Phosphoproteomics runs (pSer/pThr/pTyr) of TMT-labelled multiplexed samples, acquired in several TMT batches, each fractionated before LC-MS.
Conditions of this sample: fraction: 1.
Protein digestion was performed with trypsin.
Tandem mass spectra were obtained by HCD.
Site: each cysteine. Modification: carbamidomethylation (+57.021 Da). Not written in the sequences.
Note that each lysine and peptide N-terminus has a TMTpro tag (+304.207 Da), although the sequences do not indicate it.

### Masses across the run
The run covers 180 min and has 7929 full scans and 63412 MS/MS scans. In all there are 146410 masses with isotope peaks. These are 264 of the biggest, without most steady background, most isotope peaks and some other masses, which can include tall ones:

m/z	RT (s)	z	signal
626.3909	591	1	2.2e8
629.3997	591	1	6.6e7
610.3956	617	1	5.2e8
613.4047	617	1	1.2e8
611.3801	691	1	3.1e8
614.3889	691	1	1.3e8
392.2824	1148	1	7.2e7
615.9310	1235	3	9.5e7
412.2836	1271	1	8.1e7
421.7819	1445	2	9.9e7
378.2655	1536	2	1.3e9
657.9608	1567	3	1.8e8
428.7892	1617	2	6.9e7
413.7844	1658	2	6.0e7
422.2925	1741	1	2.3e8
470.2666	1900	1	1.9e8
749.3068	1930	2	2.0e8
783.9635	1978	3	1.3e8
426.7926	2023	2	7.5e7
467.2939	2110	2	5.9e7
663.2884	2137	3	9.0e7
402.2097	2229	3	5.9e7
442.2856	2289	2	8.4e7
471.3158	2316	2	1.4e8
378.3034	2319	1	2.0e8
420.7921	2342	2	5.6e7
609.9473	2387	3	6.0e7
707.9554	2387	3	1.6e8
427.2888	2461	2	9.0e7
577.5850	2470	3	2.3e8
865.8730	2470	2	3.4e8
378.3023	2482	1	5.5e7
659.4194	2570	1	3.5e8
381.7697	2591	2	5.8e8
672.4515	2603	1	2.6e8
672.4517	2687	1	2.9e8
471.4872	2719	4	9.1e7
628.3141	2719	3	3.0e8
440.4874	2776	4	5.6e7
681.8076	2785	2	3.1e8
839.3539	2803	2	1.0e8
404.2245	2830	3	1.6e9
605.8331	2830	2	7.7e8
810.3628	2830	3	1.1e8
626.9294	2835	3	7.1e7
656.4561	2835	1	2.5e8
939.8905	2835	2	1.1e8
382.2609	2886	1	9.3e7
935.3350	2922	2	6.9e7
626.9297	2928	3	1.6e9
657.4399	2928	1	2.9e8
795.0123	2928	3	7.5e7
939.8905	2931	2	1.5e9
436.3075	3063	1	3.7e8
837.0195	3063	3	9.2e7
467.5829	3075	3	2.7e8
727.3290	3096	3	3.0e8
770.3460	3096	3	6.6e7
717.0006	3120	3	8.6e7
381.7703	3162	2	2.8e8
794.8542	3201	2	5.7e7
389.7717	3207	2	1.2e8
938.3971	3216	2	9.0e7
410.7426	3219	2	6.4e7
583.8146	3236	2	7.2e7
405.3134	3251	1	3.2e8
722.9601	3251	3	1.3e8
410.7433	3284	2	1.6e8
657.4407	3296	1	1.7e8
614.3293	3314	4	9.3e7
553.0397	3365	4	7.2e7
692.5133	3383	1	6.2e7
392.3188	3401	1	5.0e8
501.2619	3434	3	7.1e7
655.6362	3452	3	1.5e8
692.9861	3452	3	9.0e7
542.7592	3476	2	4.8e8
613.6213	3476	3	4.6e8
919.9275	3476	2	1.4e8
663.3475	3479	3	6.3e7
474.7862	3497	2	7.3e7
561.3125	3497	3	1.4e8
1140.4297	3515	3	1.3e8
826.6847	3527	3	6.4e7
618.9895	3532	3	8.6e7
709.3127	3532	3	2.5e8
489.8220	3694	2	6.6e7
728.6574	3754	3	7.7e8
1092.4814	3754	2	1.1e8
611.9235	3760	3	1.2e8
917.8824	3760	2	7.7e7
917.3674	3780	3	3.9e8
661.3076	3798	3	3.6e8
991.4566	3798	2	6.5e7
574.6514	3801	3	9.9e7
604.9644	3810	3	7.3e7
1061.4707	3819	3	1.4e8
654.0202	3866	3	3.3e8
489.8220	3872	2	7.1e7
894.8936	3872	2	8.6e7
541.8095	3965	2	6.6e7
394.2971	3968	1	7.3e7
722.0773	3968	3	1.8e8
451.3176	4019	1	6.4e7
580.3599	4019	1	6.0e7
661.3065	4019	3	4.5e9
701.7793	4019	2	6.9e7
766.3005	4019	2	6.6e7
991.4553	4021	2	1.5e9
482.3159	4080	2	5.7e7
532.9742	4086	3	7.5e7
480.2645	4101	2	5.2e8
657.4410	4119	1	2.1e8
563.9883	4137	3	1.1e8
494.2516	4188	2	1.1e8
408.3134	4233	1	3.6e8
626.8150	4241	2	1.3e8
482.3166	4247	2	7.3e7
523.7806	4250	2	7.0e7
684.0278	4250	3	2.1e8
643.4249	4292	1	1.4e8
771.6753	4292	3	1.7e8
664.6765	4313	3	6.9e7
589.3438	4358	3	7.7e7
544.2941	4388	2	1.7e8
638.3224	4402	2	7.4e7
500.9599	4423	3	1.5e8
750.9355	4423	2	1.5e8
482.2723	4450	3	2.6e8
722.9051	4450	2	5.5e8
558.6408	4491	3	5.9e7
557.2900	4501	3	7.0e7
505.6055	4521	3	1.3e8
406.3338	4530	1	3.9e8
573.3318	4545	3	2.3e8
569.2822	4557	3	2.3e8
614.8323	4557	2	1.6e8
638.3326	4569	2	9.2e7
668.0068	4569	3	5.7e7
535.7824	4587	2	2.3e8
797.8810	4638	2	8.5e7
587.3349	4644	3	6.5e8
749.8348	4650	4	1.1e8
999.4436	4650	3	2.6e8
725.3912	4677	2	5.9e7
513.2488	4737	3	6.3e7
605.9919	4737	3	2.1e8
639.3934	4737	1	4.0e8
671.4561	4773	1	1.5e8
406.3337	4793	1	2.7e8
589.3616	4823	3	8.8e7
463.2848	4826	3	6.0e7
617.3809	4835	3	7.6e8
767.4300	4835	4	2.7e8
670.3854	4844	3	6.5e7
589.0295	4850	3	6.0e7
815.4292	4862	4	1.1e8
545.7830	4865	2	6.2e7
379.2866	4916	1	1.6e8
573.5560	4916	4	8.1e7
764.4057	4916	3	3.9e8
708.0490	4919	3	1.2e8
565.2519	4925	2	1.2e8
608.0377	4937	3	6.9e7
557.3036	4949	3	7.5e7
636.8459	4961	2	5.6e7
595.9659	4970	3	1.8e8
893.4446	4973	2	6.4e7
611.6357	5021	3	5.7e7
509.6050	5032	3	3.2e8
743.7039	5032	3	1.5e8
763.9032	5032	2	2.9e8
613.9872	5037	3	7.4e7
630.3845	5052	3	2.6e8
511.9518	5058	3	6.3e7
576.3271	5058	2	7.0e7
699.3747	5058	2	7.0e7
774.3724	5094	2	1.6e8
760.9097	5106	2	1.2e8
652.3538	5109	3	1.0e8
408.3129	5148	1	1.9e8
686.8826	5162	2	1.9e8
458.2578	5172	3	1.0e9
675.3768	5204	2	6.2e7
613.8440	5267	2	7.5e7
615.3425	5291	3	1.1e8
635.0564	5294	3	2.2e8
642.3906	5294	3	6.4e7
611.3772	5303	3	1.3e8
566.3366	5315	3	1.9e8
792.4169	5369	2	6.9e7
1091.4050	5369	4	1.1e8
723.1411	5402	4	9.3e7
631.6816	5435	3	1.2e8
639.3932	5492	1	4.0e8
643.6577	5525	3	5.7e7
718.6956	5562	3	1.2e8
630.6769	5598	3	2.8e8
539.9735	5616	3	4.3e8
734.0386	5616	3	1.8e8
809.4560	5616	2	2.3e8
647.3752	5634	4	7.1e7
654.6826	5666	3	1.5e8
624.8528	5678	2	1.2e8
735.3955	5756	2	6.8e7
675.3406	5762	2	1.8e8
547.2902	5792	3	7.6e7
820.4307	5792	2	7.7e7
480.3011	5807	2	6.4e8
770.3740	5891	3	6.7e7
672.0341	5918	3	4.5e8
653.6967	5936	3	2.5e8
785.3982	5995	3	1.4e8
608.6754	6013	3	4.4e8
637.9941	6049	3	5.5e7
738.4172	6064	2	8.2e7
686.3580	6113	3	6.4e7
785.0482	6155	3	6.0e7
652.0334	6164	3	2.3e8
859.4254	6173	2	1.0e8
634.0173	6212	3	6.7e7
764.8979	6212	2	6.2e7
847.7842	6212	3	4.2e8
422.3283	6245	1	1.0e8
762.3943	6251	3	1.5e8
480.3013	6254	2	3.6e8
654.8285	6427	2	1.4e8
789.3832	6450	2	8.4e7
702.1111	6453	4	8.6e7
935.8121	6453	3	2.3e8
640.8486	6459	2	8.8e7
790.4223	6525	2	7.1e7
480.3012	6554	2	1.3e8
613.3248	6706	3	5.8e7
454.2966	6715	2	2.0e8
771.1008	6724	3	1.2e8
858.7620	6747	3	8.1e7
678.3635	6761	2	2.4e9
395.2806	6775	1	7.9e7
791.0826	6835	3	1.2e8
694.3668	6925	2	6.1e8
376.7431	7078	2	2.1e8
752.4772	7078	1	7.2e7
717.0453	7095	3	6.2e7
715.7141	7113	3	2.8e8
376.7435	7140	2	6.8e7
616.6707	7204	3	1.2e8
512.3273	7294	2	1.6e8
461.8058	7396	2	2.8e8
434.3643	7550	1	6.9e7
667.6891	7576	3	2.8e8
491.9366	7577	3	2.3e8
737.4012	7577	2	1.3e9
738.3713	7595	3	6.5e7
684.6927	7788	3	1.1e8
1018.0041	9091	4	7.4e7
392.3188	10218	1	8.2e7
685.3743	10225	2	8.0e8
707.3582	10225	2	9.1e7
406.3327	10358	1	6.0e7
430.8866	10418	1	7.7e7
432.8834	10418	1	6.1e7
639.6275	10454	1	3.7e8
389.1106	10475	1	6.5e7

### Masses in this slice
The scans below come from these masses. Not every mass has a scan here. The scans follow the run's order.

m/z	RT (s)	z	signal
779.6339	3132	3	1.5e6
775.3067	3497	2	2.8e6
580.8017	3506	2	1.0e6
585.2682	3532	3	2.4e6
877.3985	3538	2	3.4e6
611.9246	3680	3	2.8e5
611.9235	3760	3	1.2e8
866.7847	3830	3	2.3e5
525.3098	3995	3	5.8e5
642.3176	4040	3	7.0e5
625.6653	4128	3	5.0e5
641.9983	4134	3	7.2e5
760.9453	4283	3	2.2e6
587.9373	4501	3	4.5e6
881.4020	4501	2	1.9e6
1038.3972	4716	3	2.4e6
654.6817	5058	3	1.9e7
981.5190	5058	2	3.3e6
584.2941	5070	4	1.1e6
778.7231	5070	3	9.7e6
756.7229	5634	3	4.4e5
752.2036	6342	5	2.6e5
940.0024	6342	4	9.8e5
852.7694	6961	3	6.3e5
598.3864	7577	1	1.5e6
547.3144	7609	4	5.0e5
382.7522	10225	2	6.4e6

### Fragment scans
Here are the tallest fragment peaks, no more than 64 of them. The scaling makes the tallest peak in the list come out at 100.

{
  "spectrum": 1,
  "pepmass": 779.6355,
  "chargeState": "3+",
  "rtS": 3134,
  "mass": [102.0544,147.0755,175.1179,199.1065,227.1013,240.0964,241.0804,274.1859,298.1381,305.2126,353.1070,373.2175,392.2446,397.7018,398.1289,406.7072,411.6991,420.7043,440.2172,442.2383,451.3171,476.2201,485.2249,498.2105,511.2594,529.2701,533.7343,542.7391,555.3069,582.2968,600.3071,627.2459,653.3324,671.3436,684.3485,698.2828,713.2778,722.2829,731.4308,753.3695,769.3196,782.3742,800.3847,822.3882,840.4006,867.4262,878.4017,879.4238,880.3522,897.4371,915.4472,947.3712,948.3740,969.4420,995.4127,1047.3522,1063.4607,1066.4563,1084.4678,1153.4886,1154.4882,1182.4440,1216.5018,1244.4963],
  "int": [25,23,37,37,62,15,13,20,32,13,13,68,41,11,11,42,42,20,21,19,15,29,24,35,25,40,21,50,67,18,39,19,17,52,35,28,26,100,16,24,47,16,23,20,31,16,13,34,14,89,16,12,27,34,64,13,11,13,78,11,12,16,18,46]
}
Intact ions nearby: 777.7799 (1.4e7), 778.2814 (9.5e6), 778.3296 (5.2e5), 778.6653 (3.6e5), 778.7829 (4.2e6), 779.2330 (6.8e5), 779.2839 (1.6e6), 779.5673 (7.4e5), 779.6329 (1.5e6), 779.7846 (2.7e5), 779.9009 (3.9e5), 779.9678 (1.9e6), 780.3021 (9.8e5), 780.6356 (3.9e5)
Candidates, best first:
  SYES[Phospho]SEDCPEAASS[Phospho]PTR, 60%
  SYESS[Phospho]EDCPEAASS[Phospho]PTR, 35%
Too few site-determining ions to place the modification firmly.
Matched peaks under the best match: 102.0544 [immonium E], 175.1179 [y1], 199.1065 [internal PT], 227.1013 [internal PE], 298.1381 [internal PEA], 305.2126 [tag ion], 373.2175 [y3], 392.2446 [b1], 442.2383 [y4-H3PO4], 498.2105 [y9 2+], 529.2701 [y5-H3PO4], 555.3069 [b2], 600.3071 [y6-H3PO4], 627.2459 [y5], 671.3436 [y7-H3PO4], 684.3485 [b3], 698.2828 [y6], 753.3695 [b4-H3PO4], 769.3196 [y7], 800.3847 [y8-H3PO4], 840.4006 [b5-H3PO4], 880.3522 [y8-H2O], 897.4371 [y9-H3PO4], 969.4420 [b6-H3PO4], 995.4127 [y9], 1084.4678 [b7-H3PO4], 1182.4440 [b7], 1244.4963 [b8-H3PO4]

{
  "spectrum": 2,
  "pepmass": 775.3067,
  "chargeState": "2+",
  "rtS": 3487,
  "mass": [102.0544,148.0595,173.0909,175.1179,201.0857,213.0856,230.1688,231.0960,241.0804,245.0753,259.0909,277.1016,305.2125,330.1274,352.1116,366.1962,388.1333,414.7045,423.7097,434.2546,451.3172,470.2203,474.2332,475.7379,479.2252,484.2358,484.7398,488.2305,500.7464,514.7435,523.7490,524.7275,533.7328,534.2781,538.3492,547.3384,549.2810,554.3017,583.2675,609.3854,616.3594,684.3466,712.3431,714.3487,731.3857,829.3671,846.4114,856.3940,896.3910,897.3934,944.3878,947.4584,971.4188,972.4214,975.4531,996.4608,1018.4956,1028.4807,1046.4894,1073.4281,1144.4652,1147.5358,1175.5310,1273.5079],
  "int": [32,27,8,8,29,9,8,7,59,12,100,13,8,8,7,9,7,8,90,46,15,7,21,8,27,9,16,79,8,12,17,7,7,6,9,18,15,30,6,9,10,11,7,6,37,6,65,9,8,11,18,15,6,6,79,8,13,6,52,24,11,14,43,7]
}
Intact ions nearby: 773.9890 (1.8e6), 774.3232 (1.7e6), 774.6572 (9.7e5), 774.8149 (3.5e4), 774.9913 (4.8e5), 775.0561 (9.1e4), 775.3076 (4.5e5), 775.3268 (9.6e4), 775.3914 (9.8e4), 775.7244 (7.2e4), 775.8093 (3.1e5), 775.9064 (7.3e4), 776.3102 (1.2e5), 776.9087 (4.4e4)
Candidates, best first:
  EIS[Phospho]DDEAEEE, 99%
Matched peaks: 102.0544 [immonium E], 148.0595 [y1], 173.0909 [internal EA-CO], 201.0857 [internal EA], 245.0753 [internal DE], 259.0909 [y2-H2O], 277.1016 [y2], 305.2125 [tag ion], 330.1274 [internal EAE], 388.1333 [y3-H2O], 434.2546 [b1], 547.3384 [b2], 616.3594 [b3-H3PO4], 731.3857 [b4-H3PO4], 829.3671 [b4], 846.4114 [b5-H3PO4], 944.3878 [b5], 975.4531 [b6-H3PO4], 1046.4894 [b7-H3PO4], 1073.4281 [b6], 1144.4652 [b7], 1175.5310 [b8-H3PO4], 1273.5079 [b8]

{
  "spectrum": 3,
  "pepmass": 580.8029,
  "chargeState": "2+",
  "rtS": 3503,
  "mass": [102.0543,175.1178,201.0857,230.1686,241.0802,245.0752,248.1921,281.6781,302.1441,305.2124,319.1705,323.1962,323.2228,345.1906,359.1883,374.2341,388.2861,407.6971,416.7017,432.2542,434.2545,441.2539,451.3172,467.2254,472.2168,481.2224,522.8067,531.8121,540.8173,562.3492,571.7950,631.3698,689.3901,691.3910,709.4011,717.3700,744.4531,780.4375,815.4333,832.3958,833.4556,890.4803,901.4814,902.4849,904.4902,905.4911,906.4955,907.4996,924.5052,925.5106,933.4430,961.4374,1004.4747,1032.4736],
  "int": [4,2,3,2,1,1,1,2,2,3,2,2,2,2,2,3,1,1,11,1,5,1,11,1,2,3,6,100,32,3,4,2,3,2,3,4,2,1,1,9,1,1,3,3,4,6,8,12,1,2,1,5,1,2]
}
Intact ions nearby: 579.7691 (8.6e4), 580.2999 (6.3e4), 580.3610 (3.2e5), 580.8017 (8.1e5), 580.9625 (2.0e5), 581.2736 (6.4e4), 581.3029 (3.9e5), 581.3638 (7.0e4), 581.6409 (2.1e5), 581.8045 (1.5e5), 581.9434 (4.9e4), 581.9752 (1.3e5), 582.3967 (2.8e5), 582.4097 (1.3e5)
Candidates, best first:
  S[Phospho]GSIISGR, 65%
Matched peaks: 175.1178 [y1], 302.1441 [y3-NH3], 305.2124 [tag ion], 319.1705 [y3], 432.2542 [y4], 531.8121 [prec-H3PO4 2+], 571.7950 [prec-H2O 2+], 631.3698 [b4-H3PO4], 689.3901 [y7], 744.4531 [b5-H3PO4]

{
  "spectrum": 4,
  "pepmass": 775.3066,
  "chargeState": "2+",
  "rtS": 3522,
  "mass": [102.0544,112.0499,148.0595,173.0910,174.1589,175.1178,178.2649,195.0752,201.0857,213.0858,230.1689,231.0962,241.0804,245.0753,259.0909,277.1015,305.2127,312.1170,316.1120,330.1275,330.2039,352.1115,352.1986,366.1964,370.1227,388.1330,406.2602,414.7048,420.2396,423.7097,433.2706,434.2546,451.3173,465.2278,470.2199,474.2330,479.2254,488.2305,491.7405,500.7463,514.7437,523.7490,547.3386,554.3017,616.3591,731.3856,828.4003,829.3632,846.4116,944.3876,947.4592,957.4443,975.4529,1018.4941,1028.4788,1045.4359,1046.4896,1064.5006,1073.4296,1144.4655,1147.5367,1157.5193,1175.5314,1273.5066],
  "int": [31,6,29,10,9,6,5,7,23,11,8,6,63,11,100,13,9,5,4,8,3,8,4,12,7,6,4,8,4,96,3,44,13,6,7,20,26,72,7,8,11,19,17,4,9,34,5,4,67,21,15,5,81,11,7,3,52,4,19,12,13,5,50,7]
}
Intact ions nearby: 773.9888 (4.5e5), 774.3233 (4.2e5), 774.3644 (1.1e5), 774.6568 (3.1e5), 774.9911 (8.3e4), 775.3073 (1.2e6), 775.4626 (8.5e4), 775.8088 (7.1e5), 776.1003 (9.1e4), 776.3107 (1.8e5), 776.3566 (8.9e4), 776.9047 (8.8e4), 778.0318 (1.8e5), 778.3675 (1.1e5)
The same precursor as scan 2. Recurring here: that scan's b2, b4, b5, b6, b7, b8, y1 and y2.
Candidates, best first:
  EIS[Phospho]DDEAEEE, 99%
Matched peaks: 102.0544 [immonium E], 148.0595 [y1], 173.0910 [internal EA-CO], 201.0857 [internal EA], 245.0753 [internal DE], 259.0909 [y2-H2O], 277.1015 [y2], 305.2127 [tag ion], 312.1170 [internal EAE-H2O], 316.1120 [internal DEA], 330.1275 [internal EAE], 388.1330 [y3-H2O], 406.2602 [a1], 434.2546 [b1], 547.3386 [b2], 616.3591 [b3-H3PO4], 731.3856 [b4-H3PO4], 829.3632 [b4], 846.4116 [b5-H3PO4], 944.3876 [b5], 975.4529 [b6-H3PO4], 1045.4359 [a6], 1046.4896 [b7-H3PO4], 1073.4296 [b6], 1144.4655 [b7], 1175.5314 [b8-H3PO4], 1273.5066 [b8]

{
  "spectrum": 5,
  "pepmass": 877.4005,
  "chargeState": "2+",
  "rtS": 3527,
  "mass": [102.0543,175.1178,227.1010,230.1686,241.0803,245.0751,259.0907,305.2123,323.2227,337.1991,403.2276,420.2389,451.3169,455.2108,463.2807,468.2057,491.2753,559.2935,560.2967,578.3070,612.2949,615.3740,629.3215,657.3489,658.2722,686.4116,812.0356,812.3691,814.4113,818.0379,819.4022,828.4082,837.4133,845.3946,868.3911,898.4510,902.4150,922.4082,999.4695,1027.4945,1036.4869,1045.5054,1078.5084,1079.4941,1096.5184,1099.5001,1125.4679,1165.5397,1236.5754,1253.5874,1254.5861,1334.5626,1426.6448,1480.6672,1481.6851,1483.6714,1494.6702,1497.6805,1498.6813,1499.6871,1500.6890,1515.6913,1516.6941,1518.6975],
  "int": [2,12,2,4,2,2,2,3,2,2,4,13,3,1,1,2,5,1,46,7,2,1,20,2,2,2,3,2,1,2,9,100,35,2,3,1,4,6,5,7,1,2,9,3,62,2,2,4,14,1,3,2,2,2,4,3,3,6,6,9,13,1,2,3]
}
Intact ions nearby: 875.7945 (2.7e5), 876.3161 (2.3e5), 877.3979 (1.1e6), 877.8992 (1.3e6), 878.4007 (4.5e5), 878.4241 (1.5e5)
Candidates, best first:
  DAS[Phospho]PPGSEPEIDR, 99%
Matched peaks: 102.0543 [immonium E], 175.1178 [y1], 227.1010 [internal EP], 305.2123 [tag ion], 403.2276 [y3], 420.2389 [b1], 455.2108 [internal PEID], 463.2807 [a2], 468.2057 [internal PPGSE], 491.2753 [b2], 560.2967 [b3-H3PO4], 612.2949 [y5-NH3], 629.3215 [y5], 657.3489 [b4-H3PO4], 658.2722 [b3], 828.4082 [prec-H3PO4 2+], 845.3946 [y7], 868.3911 [prec-H2O 2+], 898.4510 [b7-H3PO4], 902.4150 [y8], 999.4695 [y9], 1027.4945 [b8-H3PO4], 1078.5084 [y10-H2O], 1079.4941 [y10-NH3], 1096.5184 [y10], 1125.4679 [b8], 1165.5397 [y11-H3PO4], 1236.5754 [y12-H3PO4], 1253.5874 [b10-H3PO4], 1334.5626 [y12]

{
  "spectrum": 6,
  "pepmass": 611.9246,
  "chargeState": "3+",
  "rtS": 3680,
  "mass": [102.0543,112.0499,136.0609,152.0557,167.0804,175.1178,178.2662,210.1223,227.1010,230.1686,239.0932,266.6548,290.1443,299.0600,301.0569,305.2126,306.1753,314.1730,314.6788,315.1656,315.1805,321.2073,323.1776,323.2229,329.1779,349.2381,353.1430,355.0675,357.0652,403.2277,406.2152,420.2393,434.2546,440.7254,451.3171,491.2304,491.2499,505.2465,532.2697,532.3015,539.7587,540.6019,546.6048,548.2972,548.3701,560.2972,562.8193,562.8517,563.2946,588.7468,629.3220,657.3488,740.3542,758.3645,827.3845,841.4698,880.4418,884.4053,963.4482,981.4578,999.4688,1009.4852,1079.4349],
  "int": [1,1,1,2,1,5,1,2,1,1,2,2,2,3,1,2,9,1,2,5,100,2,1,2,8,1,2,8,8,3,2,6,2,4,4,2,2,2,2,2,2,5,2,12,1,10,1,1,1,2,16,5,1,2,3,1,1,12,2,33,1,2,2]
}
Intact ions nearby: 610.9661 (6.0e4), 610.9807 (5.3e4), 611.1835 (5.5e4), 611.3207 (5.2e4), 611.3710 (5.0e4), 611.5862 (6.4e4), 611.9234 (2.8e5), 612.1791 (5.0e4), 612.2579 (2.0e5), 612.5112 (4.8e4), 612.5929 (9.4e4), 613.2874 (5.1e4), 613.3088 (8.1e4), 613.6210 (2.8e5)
Relative to scan 5, the neutral mass is about 79.97 Da heavier. Shared peaks include that scan's b1, y1, y3 and y5. Shifted by that mass: scan 5's y9 to 1079.4349.
Candidates, best first:
  DAS[Phospho]PPGS[Phospho]EPEIDR, 95%
Matched peaks: 102.0543 [immonium E], 175.1178 [y1], 290.1443 [y2], 305.2126 [tag ion], 315.1656 [y5 2+], 403.2277 [y3], 420.2393 [b1], 491.2304 [y9-H3PO4 2+], 532.2697 [y4], 539.7587 [y10-H3PO4 2+], 560.2972 [b3-H3PO4], 588.7468 [y10 2+], 629.3220 [y5], 657.3488 [b4-H3PO4], 740.3542 [y6-H2O], 758.3645 [y6], 827.3845 [y7-H3PO4], 884.4053 [y8-H3PO4], 981.4578 [y9-H3PO4], 1079.4349 [y9]

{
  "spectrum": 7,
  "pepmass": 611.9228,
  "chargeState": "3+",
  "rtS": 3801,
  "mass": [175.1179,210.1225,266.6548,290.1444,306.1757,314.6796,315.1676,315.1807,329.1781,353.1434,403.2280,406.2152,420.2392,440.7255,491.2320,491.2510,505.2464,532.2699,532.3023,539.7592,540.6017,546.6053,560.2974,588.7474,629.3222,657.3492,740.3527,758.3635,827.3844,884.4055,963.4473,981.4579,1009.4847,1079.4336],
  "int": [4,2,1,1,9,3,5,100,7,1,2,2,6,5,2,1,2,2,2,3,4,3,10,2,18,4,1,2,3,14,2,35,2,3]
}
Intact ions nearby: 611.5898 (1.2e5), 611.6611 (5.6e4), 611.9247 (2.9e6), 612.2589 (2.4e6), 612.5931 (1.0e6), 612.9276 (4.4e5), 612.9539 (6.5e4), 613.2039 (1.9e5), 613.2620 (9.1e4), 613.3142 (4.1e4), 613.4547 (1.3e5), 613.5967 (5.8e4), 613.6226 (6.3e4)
The same precursor as scan 6, but 2 min later. The peaks in common include scan 6's y2, y3, y4, y5, y5 2+, y6, y9 and y10 2+.
Candidates, best first:
  DAS[Phospho]PPGS[Phospho]EPEIDR, 95%
Matched peaks: 175.1179 [y1], 290.1444 [y2], 315.1676 [y5 2+], 403.2280 [y3], 420.2392 [b1], 491.2320 [y9-H3PO4 2+], 532.2699 [y4], 539.7592 [y10-H3PO4 2+], 560.2974 [b3-H3PO4], 588.7474 [y10 2+], 629.3222 [y5], 657.3492 [b4-H3PO4], 740.3527 [y6-H2O], 758.3635 [y6], 827.3844 [y7-H3PO4], 884.4055 [y8-H3PO4], 981.4579 [y9-H3PO4], 1079.4336 [y9]

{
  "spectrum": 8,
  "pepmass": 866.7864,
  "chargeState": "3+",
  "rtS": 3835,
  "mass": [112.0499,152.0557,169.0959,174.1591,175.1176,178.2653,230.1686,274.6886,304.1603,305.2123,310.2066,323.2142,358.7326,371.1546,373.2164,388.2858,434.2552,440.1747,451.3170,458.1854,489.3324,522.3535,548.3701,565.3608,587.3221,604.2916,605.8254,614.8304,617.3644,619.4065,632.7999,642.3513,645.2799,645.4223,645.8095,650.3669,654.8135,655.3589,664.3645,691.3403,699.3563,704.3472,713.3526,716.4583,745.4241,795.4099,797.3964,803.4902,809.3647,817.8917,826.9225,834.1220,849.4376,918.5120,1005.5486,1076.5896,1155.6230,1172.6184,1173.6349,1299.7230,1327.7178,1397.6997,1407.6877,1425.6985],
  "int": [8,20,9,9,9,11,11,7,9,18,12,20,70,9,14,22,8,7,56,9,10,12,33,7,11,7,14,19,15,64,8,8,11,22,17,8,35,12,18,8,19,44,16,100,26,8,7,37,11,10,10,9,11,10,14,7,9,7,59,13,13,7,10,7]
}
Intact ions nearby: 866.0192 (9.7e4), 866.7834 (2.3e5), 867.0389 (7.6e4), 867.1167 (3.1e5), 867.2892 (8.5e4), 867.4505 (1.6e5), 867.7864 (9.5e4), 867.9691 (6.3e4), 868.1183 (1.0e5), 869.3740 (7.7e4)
Candidates, best first:
  RSS[Phospho]QPSPTTVPASDSPPAK, 55%
  RS[Phospho]SQPSPTTVPASDSPPAK, 35%
  RSSQPS[Phospho]PTTVPASDSPPAK, 5%
Too few site-determining ions to place the modification firmly.
Matched peaks under the best match: 169.0959 [internal PA], 305.2123 [tag ion], 310.2066 [y3 2+], 358.7326 [y4 2+], 371.1546 [internal PASD], 373.2164 [b4-H3PO4 2+], 451.3170 [y1], 458.1854 [internal PASDS], 522.3535 [y2], 587.3221 [y9 2+], 604.2916 [b8-H2O 2+], 614.8304 [b9-H3PO4 2+], 617.3644 [b3-H3PO4], 619.4065 [y3], 654.8135 [b9-H2O 2+], 664.3645 [b10-H3PO4 2+], 704.3472 [b10-H2O 2+], 713.3526 [b10 2+], 716.4583 [y4], 745.4241 [b4-H3PO4], 797.3964 [b12 2+], 803.4902 [y5], 834.1220 [prec-H3PO4 3+], 849.4376 [b14-H3PO4 2+], 918.5120 [y6], 1005.5486 [y7], 1076.5896 [y8], 1155.6230 [y9-H2O], 1173.6349 [y9], 1327.7178 [b10-H3PO4], 1397.6997 [a10], 1407.6877 [b10-H2O], 1425.6985 [b10]

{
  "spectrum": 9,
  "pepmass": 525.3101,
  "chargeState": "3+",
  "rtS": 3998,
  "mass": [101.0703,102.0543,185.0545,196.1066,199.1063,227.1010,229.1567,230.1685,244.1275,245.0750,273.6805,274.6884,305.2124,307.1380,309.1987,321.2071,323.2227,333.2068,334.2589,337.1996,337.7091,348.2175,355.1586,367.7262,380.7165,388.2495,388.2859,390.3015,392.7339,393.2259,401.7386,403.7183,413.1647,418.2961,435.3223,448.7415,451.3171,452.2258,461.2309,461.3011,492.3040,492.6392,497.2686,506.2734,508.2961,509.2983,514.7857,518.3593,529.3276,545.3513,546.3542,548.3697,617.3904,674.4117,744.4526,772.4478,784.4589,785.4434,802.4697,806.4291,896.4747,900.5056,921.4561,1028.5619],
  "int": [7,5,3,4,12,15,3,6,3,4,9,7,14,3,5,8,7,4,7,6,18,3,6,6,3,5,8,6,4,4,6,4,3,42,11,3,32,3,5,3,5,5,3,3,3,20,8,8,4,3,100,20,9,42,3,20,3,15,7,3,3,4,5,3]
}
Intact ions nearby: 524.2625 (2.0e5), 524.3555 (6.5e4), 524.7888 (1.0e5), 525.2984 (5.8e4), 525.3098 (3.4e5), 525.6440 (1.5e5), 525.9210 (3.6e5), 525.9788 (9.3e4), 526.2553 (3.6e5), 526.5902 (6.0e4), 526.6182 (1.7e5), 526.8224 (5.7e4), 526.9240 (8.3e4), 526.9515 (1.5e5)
Candidates, best first:
  LQPEQGS[Dehydrated]PK, 90%
Matched peaks: 101.0703 [immonium Q], 102.0543 [immonium E], 199.1063 [internal PE-CO], 227.1010 [internal PE], 274.6884 [y2 2+], 305.2124 [tag ion], 309.1987 [y3 2+], 337.7091 [y4 2+], 355.1586 [internal QPE], 390.3015 [a1], 392.7339 [y5-H2O 2+], 393.2259 [y5-NH3 2+], 401.7386 [y5 2+], 418.2961 [b1], 451.3171 [y1], 506.2734 [y7-NH3 2+], 514.7857 [y7 2+], 518.3593 [a2], 529.3276 [b2-NH3], 546.3542 [b2], 548.3697 [y2], 617.3904 [y3], 674.4117 [y4], 744.4526 [a4], 772.4478 [b4], 784.4589 [y5-H2O], 785.4434 [y5-NH3], 802.4697 [y5], 900.5056 [b5], 1028.5619 [y7]

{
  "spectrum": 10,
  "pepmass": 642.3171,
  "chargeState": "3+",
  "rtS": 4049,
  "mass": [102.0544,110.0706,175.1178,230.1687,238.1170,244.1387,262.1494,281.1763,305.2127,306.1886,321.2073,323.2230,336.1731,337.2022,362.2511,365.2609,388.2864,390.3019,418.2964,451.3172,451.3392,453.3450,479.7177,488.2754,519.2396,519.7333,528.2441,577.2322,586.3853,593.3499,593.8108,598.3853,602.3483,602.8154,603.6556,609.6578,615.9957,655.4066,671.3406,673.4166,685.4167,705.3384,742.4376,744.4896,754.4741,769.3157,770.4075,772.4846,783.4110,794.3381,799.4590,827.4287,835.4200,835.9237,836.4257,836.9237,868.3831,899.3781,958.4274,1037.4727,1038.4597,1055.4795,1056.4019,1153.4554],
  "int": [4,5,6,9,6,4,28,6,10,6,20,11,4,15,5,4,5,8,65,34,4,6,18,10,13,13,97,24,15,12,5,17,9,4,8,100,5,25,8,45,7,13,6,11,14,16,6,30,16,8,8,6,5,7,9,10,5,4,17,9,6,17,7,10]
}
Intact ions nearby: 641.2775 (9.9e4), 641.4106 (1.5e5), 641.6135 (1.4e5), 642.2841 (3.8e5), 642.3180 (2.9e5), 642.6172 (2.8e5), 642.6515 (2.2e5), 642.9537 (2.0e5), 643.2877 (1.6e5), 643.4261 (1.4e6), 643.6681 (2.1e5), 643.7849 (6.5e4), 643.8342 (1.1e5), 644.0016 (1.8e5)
Candidates, best first:
  LPASVPPSGS[Phospho]DRDSR, 60%
  LPASVPPS[Phospho]GSDRDSR, 30%
Too few site-determining ions to place the modification firmly.
Matched peaks under the best match: 175.1178 [y1], 244.1387 [y2-H2O], 262.1494 [y2], 305.2127 [tag ion], 390.3019 [a1], 418.2964 [b1], 479.7177 [y9-H3PO4 2+], 528.2441 [y10-H3PO4 2+], 577.2322 [y10 2+], 586.3853 [b3], 609.6578 [prec-H3PO4 3+], 655.4066 [b4-H2O], 673.4166 [b4], 705.3384 [y14-H3PO4 2+], 744.4896 [a5], 754.4741 [b5-H2O], 772.4846 [b5], 783.4110 [b13-H3PO4 2+], 958.4274 [y9-H3PO4], 1055.4795 [y10-H3PO4], 1056.4019 [y9], 1153.4554 [y10]

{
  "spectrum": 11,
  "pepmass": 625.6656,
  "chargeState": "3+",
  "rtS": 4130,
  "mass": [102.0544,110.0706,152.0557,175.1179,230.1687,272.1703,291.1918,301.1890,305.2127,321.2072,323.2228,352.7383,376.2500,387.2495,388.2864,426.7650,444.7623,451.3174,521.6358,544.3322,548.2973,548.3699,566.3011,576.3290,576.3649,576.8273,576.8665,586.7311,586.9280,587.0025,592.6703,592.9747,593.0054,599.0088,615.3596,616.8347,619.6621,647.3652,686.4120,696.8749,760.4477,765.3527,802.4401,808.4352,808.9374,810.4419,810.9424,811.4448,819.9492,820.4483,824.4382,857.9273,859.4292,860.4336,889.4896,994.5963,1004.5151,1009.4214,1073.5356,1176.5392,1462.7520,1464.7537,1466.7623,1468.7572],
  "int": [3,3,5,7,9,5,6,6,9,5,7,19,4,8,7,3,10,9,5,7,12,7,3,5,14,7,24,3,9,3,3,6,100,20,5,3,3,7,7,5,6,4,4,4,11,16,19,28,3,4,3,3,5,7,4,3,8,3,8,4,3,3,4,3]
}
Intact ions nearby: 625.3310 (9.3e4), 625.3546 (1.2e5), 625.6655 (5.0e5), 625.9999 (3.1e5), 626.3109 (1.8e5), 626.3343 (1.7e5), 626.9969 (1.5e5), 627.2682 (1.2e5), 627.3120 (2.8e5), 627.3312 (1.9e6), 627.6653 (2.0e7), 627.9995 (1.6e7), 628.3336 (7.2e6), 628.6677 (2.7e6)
Candidates, best first:
  AGDVLEDS[Phospho]PKR, 99%
Matched peaks: 102.0544 [immonium E], 175.1179 [y1], 305.2127 [tag ion], 352.7383 [y3 2+], 376.2500 [b1], 387.2495 [y4-H3PO4 2+], 444.7623 [y5-H3PO4 2+], 548.2973 [b3], 593.0054 [prec-H3PO4 3+], 615.3596 [y8-H3PO4 2+], 619.6621 [prec-H2O 3+], 647.3652 [b4], 760.4477 [b5], 889.4896 [b6], 1004.5151 [b7], 1073.5356 [b8-H3PO4]

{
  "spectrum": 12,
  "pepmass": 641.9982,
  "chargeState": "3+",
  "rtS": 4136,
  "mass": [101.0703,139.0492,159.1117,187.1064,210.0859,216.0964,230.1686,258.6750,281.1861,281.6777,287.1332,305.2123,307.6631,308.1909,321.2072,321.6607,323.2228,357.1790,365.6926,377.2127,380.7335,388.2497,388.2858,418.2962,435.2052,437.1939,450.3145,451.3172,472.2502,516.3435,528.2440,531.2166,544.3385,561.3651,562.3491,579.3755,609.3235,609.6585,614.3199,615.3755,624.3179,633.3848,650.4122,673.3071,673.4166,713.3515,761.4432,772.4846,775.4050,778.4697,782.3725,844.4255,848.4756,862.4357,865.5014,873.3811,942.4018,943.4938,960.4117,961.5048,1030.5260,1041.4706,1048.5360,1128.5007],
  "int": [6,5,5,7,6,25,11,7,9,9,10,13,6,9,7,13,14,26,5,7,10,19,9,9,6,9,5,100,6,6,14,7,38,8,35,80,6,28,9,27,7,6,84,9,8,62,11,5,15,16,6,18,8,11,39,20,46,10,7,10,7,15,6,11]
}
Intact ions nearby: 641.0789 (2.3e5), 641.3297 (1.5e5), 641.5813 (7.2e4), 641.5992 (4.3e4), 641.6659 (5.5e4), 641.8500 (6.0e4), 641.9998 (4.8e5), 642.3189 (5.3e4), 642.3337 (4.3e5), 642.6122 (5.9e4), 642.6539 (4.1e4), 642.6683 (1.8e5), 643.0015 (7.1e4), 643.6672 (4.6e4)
Candidates, best first:
  T[Phospho]GVACSVSQAQK, 99%
Matched peaks: 101.0703 [immonium Q], 159.1117 [internal SV-CO], 187.1064 [internal SV], 216.0964 [internal SQ], 281.6777 [y2-NH3 2+], 287.1332 [internal SQA], 305.2123 [tag ion], 451.3172 [y1], 544.3385 [b3-H3PO4], 561.3651 [y2-H2O], 562.3491 [y2-NH3], 579.3755 [y2], 614.3199 [a3], 615.3755 [b4-H3PO4], 633.3848 [y3-NH3], 650.4122 [y3], 713.3515 [b4], 761.4432 [y4-NH3], 775.4050 [b5-H3PO4], 778.4697 [y4], 848.4756 [y5-NH3], 862.4357 [b6-H3PO4], 865.5014 [y5], 873.3811 [b5], 942.4018 [b6-H2O], 960.4117 [b6], 961.5048 [b7-H3PO4], 1041.4706 [b7-H2O], 1048.5360 [b8-H3PO4], 1128.5007 [b8-H2O]

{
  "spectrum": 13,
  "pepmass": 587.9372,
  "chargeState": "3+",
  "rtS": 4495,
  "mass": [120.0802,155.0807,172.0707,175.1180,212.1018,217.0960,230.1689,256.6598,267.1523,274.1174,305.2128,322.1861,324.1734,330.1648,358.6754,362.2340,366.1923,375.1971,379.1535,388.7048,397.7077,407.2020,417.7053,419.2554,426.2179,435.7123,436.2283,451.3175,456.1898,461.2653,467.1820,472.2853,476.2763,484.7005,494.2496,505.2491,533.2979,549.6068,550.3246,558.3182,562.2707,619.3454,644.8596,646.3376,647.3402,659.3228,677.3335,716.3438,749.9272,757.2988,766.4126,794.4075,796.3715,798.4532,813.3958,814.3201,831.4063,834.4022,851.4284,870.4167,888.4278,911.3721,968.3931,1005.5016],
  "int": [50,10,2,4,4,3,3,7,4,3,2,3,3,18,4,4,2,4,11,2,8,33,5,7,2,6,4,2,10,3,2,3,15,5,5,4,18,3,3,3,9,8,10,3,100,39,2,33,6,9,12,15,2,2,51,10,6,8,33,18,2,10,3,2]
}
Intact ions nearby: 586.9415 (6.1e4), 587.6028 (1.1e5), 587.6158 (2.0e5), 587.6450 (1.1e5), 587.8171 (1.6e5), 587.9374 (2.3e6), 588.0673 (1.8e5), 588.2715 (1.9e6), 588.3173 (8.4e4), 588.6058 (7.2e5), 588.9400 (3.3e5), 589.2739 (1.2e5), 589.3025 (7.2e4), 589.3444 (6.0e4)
Candidates, best first:
  GGGGNFGPGPGS[Phospho]NFR, 98%
Matched peaks: 120.0802 [immonium F], 155.0807 [internal GP], 172.0707 [internal GN], 175.1180 [y1], 212.1018 [internal GPG], 305.2128 [tag ion], 322.1861 [y2], 330.1648 [y6-H3PO4 2+], 358.6754 [y7-H3PO4 2+], 362.2340 [b1], 379.1535 [y6 2+], 407.2020 [y8-H3PO4 2+], 419.2554 [b2], 435.7123 [y9-H3PO4 2+], 436.2283 [y3], 456.1898 [y8 2+], 476.2763 [b3], 484.7005 [y9 2+], 505.2491 [y4-H3PO4], 533.2979 [b4], 562.2707 [y5-H3PO4], 619.3454 [a5], 647.3402 [b5], 659.3228 [y6-H3PO4], 716.3438 [y7-H3PO4], 757.2988 [y6], 766.4126 [a6], 794.4075 [b6], 813.3958 [y8-H3PO4], 814.3201 [y7], 834.4022 [b7-NH3], 851.4284 [b7], 870.4167 [y9-H3PO4], 911.3721 [y8], 968.3931 [y9], 1005.5016 [b9]

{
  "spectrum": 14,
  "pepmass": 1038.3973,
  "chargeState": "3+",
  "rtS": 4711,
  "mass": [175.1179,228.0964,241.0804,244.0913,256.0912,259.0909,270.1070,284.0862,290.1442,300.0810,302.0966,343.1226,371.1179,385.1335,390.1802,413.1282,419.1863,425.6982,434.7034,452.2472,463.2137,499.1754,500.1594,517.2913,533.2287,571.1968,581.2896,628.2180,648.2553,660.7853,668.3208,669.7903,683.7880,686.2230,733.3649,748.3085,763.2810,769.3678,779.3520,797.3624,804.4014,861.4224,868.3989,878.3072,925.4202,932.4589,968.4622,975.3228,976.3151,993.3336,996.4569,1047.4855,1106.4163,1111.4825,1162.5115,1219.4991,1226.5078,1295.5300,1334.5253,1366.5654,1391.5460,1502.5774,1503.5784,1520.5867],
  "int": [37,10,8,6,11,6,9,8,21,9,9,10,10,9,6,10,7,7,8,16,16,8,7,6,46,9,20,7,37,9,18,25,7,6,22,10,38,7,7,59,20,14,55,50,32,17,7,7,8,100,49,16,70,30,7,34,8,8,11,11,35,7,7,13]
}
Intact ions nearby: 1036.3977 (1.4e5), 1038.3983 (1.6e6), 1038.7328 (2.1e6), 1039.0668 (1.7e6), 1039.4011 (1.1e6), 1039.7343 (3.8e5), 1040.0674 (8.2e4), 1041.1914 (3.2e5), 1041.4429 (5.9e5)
Candidates, best first:
  M[Oxidation]ESEAGADDS[Phospho]AEEGDLLDDDDNEDR, 99%
Matched peaks: 175.1179 [y1], 241.0804 [internal EE-H2O], 244.0913 [internal NE], 259.0909 [internal EE], 290.1442 [y2], 302.0966 [internal ADD], 419.1863 [y3], 452.2472 [b1], 517.2913 [b2-CH4SO], 533.2287 [y4], 581.2896 [b2], 648.2553 [y5], 668.3208 [b3], 733.3649 [b4-CH4SO], 763.2810 [y6], 769.3678 [a4], 779.3520 [b4-H2O], 797.3624 [b4], 804.4014 [b5-CH4SO], 861.4224 [b6-CH4SO], 868.3989 [b5], 878.3072 [y7], 925.4202 [b6], 932.4589 [b7-CH4SO], 968.4622 [a7], 975.3228 [y8-H2O], 976.3151 [y8-NH3], 993.3336 [y8], 996.4569 [b7], 1047.4855 [b8-CH4SO], 1106.4163 [y9], 1111.4825 [b8], 1162.5115 [b9-CH4SO], 1219.4991 [y10], 1226.5078 [b9], 1295.5300 [b10-H3PO4], 1334.5253 [y11], 1366.5654 [b11-H3PO4], 1391.5460 [y12], 1502.5774 [y13-H2O], 1503.5784 [y13-H2O M+1], 1520.5867 [y13]

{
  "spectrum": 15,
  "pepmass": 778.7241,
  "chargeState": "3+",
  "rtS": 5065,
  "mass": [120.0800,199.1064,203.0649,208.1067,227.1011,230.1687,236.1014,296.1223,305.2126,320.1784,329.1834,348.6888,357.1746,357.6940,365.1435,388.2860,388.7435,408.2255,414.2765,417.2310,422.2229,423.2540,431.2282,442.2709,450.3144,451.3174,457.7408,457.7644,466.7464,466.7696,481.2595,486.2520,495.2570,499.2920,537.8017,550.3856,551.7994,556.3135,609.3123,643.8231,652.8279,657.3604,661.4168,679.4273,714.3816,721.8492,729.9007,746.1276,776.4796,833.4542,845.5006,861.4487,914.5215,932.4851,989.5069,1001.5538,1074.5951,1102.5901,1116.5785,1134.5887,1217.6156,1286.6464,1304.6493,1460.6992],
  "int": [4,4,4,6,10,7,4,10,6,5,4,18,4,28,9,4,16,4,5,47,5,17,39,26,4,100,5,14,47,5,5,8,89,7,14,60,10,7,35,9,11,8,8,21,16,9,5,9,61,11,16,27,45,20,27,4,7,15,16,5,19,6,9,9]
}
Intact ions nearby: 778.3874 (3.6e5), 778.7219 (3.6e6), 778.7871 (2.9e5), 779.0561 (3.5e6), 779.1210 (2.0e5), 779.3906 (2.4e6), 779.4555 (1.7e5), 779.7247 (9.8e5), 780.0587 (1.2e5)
Candidates, best first:
  HGGTGFAGIDSSS[Phospho]PEVK, 98%
Matched peaks: 120.0800 [immonium F], 199.1064 [internal PE-CO], 203.0649 [internal DS], 227.1011 [internal PE], 305.2126 [tag ion], 320.1784 [b4-H2O 2+], 329.1834 [b4 2+], 348.6888 [b5-H2O 2+], 357.1746 [internal AGID], 357.6940 [b5 2+], 388.7435 [y4 2+], 414.2765 [a1], 422.2229 [b6-H2O 2+], 423.2540 [y5-H3PO4 2+], 431.2282 [b6 2+], 442.2709 [b1], 451.3174 [y1], 457.7408 [b7-H2O 2+], 466.7464 [b7 2+], 466.7696 [y6-H3PO4 2+], 486.2520 [b8-H2O 2+], 495.2570 [b8 2+], 499.2920 [b2], 550.3856 [y2], 551.7994 [b9 2+], 556.3135 [b3], 609.3123 [b10 2+], 643.8231 [b11-H2O 2+], 652.8279 [b11 2+], 657.3604 [b4], 661.4168 [y3-H2O], 679.4273 [y3], 714.3816 [b5], 776.4796 [y4], 833.4542 [a6], 845.5006 [y5-H3PO4], 861.4487 [b6], 932.4851 [b7], 989.5069 [b8], 1074.5951 [a9], 1102.5901 [b9], 1134.5887 [y8-H3PO4], 1217.6156 [b10], 1286.6464 [b11-H2O], 1304.6493 [b11], 1460.6992 [b13-H3PO4]

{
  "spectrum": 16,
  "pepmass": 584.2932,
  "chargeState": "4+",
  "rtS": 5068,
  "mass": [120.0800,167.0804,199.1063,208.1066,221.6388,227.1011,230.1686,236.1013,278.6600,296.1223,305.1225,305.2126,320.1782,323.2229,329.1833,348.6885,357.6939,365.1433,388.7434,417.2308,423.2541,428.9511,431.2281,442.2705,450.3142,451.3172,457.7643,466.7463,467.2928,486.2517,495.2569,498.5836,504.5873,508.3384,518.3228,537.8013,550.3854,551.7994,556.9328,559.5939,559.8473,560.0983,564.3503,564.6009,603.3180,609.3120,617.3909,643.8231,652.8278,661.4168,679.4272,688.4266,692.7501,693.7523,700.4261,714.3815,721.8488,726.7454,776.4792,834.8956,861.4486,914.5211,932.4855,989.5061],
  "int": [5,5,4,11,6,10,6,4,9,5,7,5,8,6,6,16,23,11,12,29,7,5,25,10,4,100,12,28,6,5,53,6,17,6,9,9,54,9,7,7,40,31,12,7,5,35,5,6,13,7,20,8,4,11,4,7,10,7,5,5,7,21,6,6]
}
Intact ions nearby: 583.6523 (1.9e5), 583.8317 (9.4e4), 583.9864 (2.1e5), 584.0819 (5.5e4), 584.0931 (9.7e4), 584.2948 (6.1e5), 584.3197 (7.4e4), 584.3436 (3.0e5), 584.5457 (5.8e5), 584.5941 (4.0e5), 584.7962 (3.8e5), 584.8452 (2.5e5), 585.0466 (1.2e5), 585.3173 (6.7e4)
The same neutral mass as scan 15, in a different charge state and at about the same time. Recurring here: that scan's b9 2+, b10 2+, b11 2+, y1, y2, y3, y4 and y4 2+.
Candidates, best first:
  HGGTGFAGIDSSS[Phospho]PEVK, 95%
Matched peaks: 120.0800 [immonium F], 199.1063 [internal PE-CO], 221.6388 [b1 2+], 227.1011 [internal PE], 278.6600 [b3 2+], 305.2126 [tag ion], 320.1782 [b4-H2O 2+], 329.1833 [b4 2+], 348.6885 [b5-H2O 2+], 357.6939 [b5 2+], 388.7434 [y4 2+], 423.2541 [y5-H3PO4 2+], 431.2281 [b6 2+], 442.2705 [b1], 451.3172 [y1], 466.7463 [b7 2+], 486.2517 [b8-H2O 2+], 495.2569 [b8 2+], 550.3854 [y2], 551.7994 [b9 2+], 609.3120 [b10 2+], 643.8231 [b11-H2O 2+], 652.8278 [b11 2+], 661.4168 [y3-H2O], 679.4272 [y3], 714.3815 [b5], 776.4792 [y4], 861.4486 [b6], 932.4855 [b7], 989.5061 [b8]

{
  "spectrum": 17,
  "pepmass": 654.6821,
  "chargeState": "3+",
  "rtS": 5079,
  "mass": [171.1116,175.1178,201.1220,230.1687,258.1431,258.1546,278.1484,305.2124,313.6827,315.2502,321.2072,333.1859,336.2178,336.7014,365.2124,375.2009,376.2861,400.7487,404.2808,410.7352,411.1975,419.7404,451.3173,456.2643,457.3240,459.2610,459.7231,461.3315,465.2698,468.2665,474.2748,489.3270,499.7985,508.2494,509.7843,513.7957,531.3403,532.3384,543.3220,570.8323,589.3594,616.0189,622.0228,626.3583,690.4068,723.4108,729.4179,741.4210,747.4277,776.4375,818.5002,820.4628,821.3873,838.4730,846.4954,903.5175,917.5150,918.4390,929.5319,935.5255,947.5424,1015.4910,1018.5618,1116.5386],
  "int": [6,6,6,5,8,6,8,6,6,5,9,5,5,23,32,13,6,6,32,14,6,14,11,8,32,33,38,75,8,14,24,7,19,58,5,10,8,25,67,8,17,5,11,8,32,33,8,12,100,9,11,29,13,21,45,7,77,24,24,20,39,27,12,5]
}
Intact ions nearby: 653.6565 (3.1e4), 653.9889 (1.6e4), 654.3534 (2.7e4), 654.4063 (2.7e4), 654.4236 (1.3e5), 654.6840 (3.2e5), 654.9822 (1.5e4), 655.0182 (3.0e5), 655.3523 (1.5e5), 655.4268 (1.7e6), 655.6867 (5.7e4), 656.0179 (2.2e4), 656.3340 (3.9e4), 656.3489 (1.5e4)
Candidates, best first:
  VQGTGVTPPPT[Phospho]PLGTR, 99%
Matched peaks: 171.1116 [internal LG], 175.1178 [y1], 201.1220 [internal VT], 258.1431 [internal TGV], 258.1546 [y2-H2O], 305.2124 [tag ion], 313.6827 [y6-H3PO4 2+], 333.1859 [y3], 376.2861 [a1], 404.2808 [b1], 410.7352 [y8-H3PO4 2+], 411.1975 [y7 2+], 459.2610 [y9-H3PO4 2+], 459.7231 [y8 2+], 508.2494 [y9 2+], 509.7843 [y10-H3PO4 2+], 532.3384 [b2], 543.3220 [y5], 589.3594 [b3], 622.0228 [prec-H3PO4 3+], 626.3583 [y6-H3PO4], 690.4068 [b4], 723.4108 [y7-H3PO4], 729.4179 [b5-H2O], 747.4277 [b5], 818.5002 [a6], 820.4628 [y8-H3PO4], 821.3873 [y7], 846.4954 [b6], 917.5150 [y9-H3PO4], 918.4390 [y8], 929.5319 [b7-H2O], 947.5424 [b7], 1015.4910 [y9], 1018.5618 [y10-H3PO4], 1116.5386 [y10]

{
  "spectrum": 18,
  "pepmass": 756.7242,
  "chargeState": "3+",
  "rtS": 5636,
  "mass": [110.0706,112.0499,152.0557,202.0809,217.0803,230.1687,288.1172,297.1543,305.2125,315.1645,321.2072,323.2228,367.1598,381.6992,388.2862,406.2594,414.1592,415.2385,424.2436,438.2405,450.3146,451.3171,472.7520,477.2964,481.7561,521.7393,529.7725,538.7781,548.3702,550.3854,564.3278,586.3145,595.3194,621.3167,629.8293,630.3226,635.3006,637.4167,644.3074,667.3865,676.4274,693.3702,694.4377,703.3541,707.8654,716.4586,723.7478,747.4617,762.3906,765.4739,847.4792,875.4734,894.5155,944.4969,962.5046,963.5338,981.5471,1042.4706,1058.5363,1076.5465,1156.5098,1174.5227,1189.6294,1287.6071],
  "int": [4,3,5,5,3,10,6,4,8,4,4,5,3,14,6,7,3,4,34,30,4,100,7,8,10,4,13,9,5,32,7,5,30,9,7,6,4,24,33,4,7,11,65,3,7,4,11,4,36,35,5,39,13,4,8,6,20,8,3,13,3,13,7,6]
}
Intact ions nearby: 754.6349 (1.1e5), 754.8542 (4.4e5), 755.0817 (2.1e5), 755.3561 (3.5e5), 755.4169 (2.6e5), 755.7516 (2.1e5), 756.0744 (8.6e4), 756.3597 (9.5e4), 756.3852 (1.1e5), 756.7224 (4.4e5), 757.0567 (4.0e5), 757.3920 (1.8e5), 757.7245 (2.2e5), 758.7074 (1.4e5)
Candidates, best first:
  TASES[Phospho]ISNLSEAGSVK, 99%
Matched peaks: 202.0809 [internal SN], 217.0803 [internal SE], 288.1172 [internal ASE], 297.1543 [internal ISN-H2O], 305.2125 [tag ion], 315.1645 [internal ISN], 406.2594 [b1], 451.3171 [y1], 477.2964 [b2], 550.3854 [y2], 564.3278 [b3], 637.4167 [y3], 676.4274 [y4-H2O], 693.3702 [b4], 694.4377 [y4], 747.4617 [y5-H2O], 762.3906 [b5-H3PO4], 765.4739 [y5], 875.4734 [b6-H3PO4], 894.5155 [y6], 962.5046 [b7-H3PO4], 963.5338 [y7-H2O], 981.5471 [y7], 1042.4706 [b7-H2O], 1076.5465 [b8-H3PO4], 1156.5098 [b8-H2O], 1174.5227 [b8], 1189.6294 [b9-H3PO4], 1287.6071 [b9]

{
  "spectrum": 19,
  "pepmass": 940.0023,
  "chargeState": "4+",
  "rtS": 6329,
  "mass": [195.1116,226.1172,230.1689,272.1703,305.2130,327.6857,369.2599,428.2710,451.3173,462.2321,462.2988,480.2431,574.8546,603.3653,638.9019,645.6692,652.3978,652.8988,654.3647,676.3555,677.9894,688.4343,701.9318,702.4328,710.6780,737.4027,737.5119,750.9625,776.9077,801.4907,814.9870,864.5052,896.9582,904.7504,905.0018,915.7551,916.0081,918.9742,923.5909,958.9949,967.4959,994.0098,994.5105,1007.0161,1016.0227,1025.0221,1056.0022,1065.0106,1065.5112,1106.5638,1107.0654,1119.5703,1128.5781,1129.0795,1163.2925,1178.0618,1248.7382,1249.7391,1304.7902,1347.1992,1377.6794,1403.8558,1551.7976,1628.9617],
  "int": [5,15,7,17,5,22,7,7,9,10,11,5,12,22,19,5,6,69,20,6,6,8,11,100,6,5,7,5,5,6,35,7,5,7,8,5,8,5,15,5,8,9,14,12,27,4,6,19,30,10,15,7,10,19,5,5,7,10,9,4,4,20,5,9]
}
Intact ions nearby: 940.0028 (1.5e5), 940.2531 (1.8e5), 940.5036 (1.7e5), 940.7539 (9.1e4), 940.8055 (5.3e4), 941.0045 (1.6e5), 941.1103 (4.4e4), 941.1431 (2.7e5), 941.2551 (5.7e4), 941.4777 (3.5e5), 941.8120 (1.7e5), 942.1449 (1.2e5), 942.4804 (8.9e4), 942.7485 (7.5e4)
Candidates, best first:
  KWPQGVVPQPPPSTPATTEITTT[Phospho]PERPR, 90%
Matched peaks: 195.1116 [internal PP], 226.1172 [internal PQ], 272.1703 [y2], 305.2130 [tag ion], 327.6857 [y5 2+], 369.2599 [b1 2+], 428.2710 [y3], 462.2988 [b2 2+], 480.2431 [internal PPPST], 574.8546 [b4 2+], 603.3653 [b5 2+], 652.8988 [b6 2+], 654.3647 [y5], 677.9894 [y18 3+], 702.4328 [b7 2+], 737.4027 [y6-H3PO4], 737.5119 [b1], 750.9625 [b8 2+], 814.9870 [b9 2+], 918.9742 [y17-H3PO4 2+], 923.5909 [b2], 967.4959 [y18-H3PO4 2+], 1016.0227 [y19-H3PO4 2+], 1056.0022 [y19-H2O 2+], 1065.0106 [y19 2+], 1065.5112 [y19 2+ M+1], 1128.5781 [y21-H3PO4 2+], 1129.0795 [y21-H3PO4 2+ M+1], 1304.7902 [b6], 1403.8558 [b7], 1551.7976 [y14-H3PO4], 1628.9617 [b9]

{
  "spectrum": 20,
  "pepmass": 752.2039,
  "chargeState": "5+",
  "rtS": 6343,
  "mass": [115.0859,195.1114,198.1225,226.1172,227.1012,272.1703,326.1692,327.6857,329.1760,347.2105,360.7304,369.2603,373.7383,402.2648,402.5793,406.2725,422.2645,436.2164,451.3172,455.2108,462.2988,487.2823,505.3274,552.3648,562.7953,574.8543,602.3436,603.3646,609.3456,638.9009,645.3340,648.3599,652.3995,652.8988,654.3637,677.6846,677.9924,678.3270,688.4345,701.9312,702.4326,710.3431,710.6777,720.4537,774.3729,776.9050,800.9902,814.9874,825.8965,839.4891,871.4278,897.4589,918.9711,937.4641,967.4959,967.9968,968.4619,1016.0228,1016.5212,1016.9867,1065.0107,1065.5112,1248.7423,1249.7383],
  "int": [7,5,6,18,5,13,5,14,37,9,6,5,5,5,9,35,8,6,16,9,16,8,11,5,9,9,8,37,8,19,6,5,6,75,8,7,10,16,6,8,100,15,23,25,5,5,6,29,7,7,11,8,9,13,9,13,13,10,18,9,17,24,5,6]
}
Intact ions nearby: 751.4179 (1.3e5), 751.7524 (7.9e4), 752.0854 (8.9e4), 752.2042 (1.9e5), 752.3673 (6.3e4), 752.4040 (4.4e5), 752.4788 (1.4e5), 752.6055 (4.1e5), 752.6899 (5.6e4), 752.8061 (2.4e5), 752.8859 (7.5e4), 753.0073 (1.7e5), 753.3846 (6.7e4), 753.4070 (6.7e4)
Candidates, best first:
  KWPQGVVPQPPPSTPATTEITTT[Phospho]PERPR, 35%
  KWPQGVVPQPPPST[Phospho]PATTEITTTPERPR, 15%
  KWPQGVVPQPPPS[Phospho]TPATTEITTTPERPR, 15%
  KWPQGVVPQPPPSTPATTEITT[Phospho]TPERPR, 5%
Too few site-determining ions to place the modification firmly.
Matched peaks under the best match: 195.1114 [internal PP], 198.1225 [internal PQ-CO], 226.1172 [internal PQ], 227.1012 [internal PE], 272.1703 [y2], 327.6857 [y5 2+], 369.2603 [b1 2+], 462.2988 [b2 2+], 574.8543 [b4 2+], 603.3646 [b5 2+], 652.8988 [b6 2+], 654.3637 [y5], 677.9924 [y18 3+], 678.3270 [y18 3+ M+1], 702.4326 [b7 2+], 710.3431 [y19 3+], 710.6777 [y19 3+ M+1], 814.9874 [b9 2+], 918.9711 [y17-H3PO4 2+], 967.4959 [y18-H3PO4 2+], 967.9968 [y18-H3PO4 2+ M+1], 1016.0228 [y19-H3PO4 2+], 1016.5212 [y19-H3PO4 2+ M+1], 1065.0107 [y19 2+], 1065.5112 [y19 2+ M+1]

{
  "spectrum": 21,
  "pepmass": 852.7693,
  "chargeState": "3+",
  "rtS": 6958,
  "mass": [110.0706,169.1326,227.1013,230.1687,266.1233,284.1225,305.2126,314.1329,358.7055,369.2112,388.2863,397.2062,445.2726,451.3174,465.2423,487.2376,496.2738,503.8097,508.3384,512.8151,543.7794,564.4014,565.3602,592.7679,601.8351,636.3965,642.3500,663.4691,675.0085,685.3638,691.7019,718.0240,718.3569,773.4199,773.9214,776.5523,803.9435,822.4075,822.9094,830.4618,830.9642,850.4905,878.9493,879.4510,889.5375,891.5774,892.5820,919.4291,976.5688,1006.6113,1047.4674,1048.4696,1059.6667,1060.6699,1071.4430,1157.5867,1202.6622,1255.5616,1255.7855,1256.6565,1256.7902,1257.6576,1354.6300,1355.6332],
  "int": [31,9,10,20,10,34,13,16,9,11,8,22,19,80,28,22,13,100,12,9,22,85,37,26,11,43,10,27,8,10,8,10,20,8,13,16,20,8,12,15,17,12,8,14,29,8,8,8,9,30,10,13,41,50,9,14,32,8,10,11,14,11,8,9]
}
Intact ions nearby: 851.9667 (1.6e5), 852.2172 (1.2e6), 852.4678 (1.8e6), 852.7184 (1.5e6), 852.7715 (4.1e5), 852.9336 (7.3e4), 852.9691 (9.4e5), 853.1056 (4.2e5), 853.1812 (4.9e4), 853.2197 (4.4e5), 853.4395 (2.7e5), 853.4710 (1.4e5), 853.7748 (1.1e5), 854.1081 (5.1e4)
Candidates, best first:
  CPS[Phospho]LDNLAVPESPGVAGGK, 85%
Matched peaks: 305.2126 [tag ion], 314.1329 [internal PES], 397.2062 [internal AVPE], 445.2726 [y7 2+], 451.3174 [y1], 465.2423 [b1], 508.3384 [y2], 565.3602 [y3], 601.8351 [y10 2+], 636.3965 [y4], 889.5375 [y7], 976.5688 [y8], 1071.4430 [b6], 1157.5867 [b8-H3PO4], 1202.6622 [y10], 1255.5616 [b8], 1256.6565 [b9-H3PO4], 1257.6576 [b9-H3PO4 M+1], 1354.6300 [b9], 1355.6332 [b9 M+1]

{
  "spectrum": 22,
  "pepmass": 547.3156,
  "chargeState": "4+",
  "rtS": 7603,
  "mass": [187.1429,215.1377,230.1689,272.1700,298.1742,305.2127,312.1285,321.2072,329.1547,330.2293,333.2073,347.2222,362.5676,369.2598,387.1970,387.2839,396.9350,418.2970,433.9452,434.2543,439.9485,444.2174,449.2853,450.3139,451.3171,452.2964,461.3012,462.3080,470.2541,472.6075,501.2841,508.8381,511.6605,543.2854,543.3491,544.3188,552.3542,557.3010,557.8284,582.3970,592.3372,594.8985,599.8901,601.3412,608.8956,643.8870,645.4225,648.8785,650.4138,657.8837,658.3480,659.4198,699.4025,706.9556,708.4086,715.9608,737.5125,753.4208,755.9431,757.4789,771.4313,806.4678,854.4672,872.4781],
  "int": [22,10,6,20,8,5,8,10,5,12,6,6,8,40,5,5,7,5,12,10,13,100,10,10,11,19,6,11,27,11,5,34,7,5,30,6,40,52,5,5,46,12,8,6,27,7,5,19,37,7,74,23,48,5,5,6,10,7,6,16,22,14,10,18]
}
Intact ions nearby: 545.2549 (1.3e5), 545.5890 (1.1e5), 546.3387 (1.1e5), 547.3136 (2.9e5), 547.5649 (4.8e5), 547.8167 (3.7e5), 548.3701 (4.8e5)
Candidates, best first:
  KPS[Phospho]LSLTLTLGDRP, 98%
Matched peaks: 187.1429 [internal LT-CO], 215.1377 [internal LT], 272.1700 [y2], 305.2127 [tag ion], 329.1547 [internal GDR], 369.2598 [b1 2+], 387.1970 [y3], 444.2174 [y4], 452.2964 [b3-H3PO4 2+], 501.2841 [b3 2+], 508.8381 [b4-H3PO4 2+], 552.3542 [b5-H3PO4 2+], 557.3010 [y5], 557.8284 [b4 2+], 592.3372 [b5-H2O 2+], 601.3412 [b5 2+], 608.8956 [b6-H3PO4 2+], 648.8785 [b6-H2O 2+], 657.8837 [b6 2+], 658.3480 [y6], 659.4198 [b7-H3PO4 2+], 699.4025 [b7-H2O 2+], 708.4086 [b7 2+], 715.9608 [b8-H3PO4 2+], 737.5125 [b1], 753.4208 [y7-H2O], 755.9431 [b8-H2O 2+], 771.4313 [y7], 806.4678 [b9-H2O 2+], 854.4672 [y8-H2O], 872.4781 [y8]

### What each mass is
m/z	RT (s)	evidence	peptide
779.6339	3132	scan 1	SYES[Phospho]SEDCPEAASS[Phospho]PTR (site uncertain)
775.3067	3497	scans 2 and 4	EIS[Phospho]DDEAEEE
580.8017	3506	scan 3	S[Phospho]GSIISGR (uncertain)
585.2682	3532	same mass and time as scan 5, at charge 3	DAS[Phospho]PPGSEPEIDR
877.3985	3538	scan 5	DAS[Phospho]PPGSEPEIDR
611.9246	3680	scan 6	DAS[Phospho]PPGS[Phospho]EPEIDR
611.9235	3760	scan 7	DAS[Phospho]PPGS[Phospho]EPEIDR
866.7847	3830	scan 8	RSS[Phospho]QPSPTTVPASDSPPAK (site uncertain)
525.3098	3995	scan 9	LQPEQGS[Dehydrated]PK
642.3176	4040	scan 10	LPASVPPSGS[Phospho]DRDSR (site uncertain)
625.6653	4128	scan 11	AGDVLEDS[Phospho]PKR
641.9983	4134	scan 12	T[Phospho]GVACSVSQAQK
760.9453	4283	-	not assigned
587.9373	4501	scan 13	GGGGNFGPGPGS[Phospho]NFR
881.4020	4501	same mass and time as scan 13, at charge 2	GGGGNFGPGPGS[Phospho]NFR
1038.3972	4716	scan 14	M[Oxidation]ESEAGADDS[Phospho]AEEGDLLDDDDNEDR
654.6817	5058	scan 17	VQGTGVTPPPT[Phospho]PLGTR
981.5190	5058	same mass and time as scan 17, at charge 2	VQGTGVTPPPT[Phospho]PLGTR
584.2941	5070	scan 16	HGGTGFAGIDSSS[Phospho]PEVK
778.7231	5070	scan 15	HGGTGFAGIDSSS[Phospho]PEVK
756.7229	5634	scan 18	TASES[Phospho]ISNLSEAGSVK
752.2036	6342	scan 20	KWPQGVVPQPPPSTPATTEITTT[Phospho]PERPR (only a guess)
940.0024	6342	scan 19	KWPQGVVPQPPPSTPATTEITTT[Phospho]PERPR
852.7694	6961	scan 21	CPS[Phospho]LDNLAVPESPGVAGGK
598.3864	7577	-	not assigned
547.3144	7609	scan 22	KPS[Phospho]LSLTLTLGDRP
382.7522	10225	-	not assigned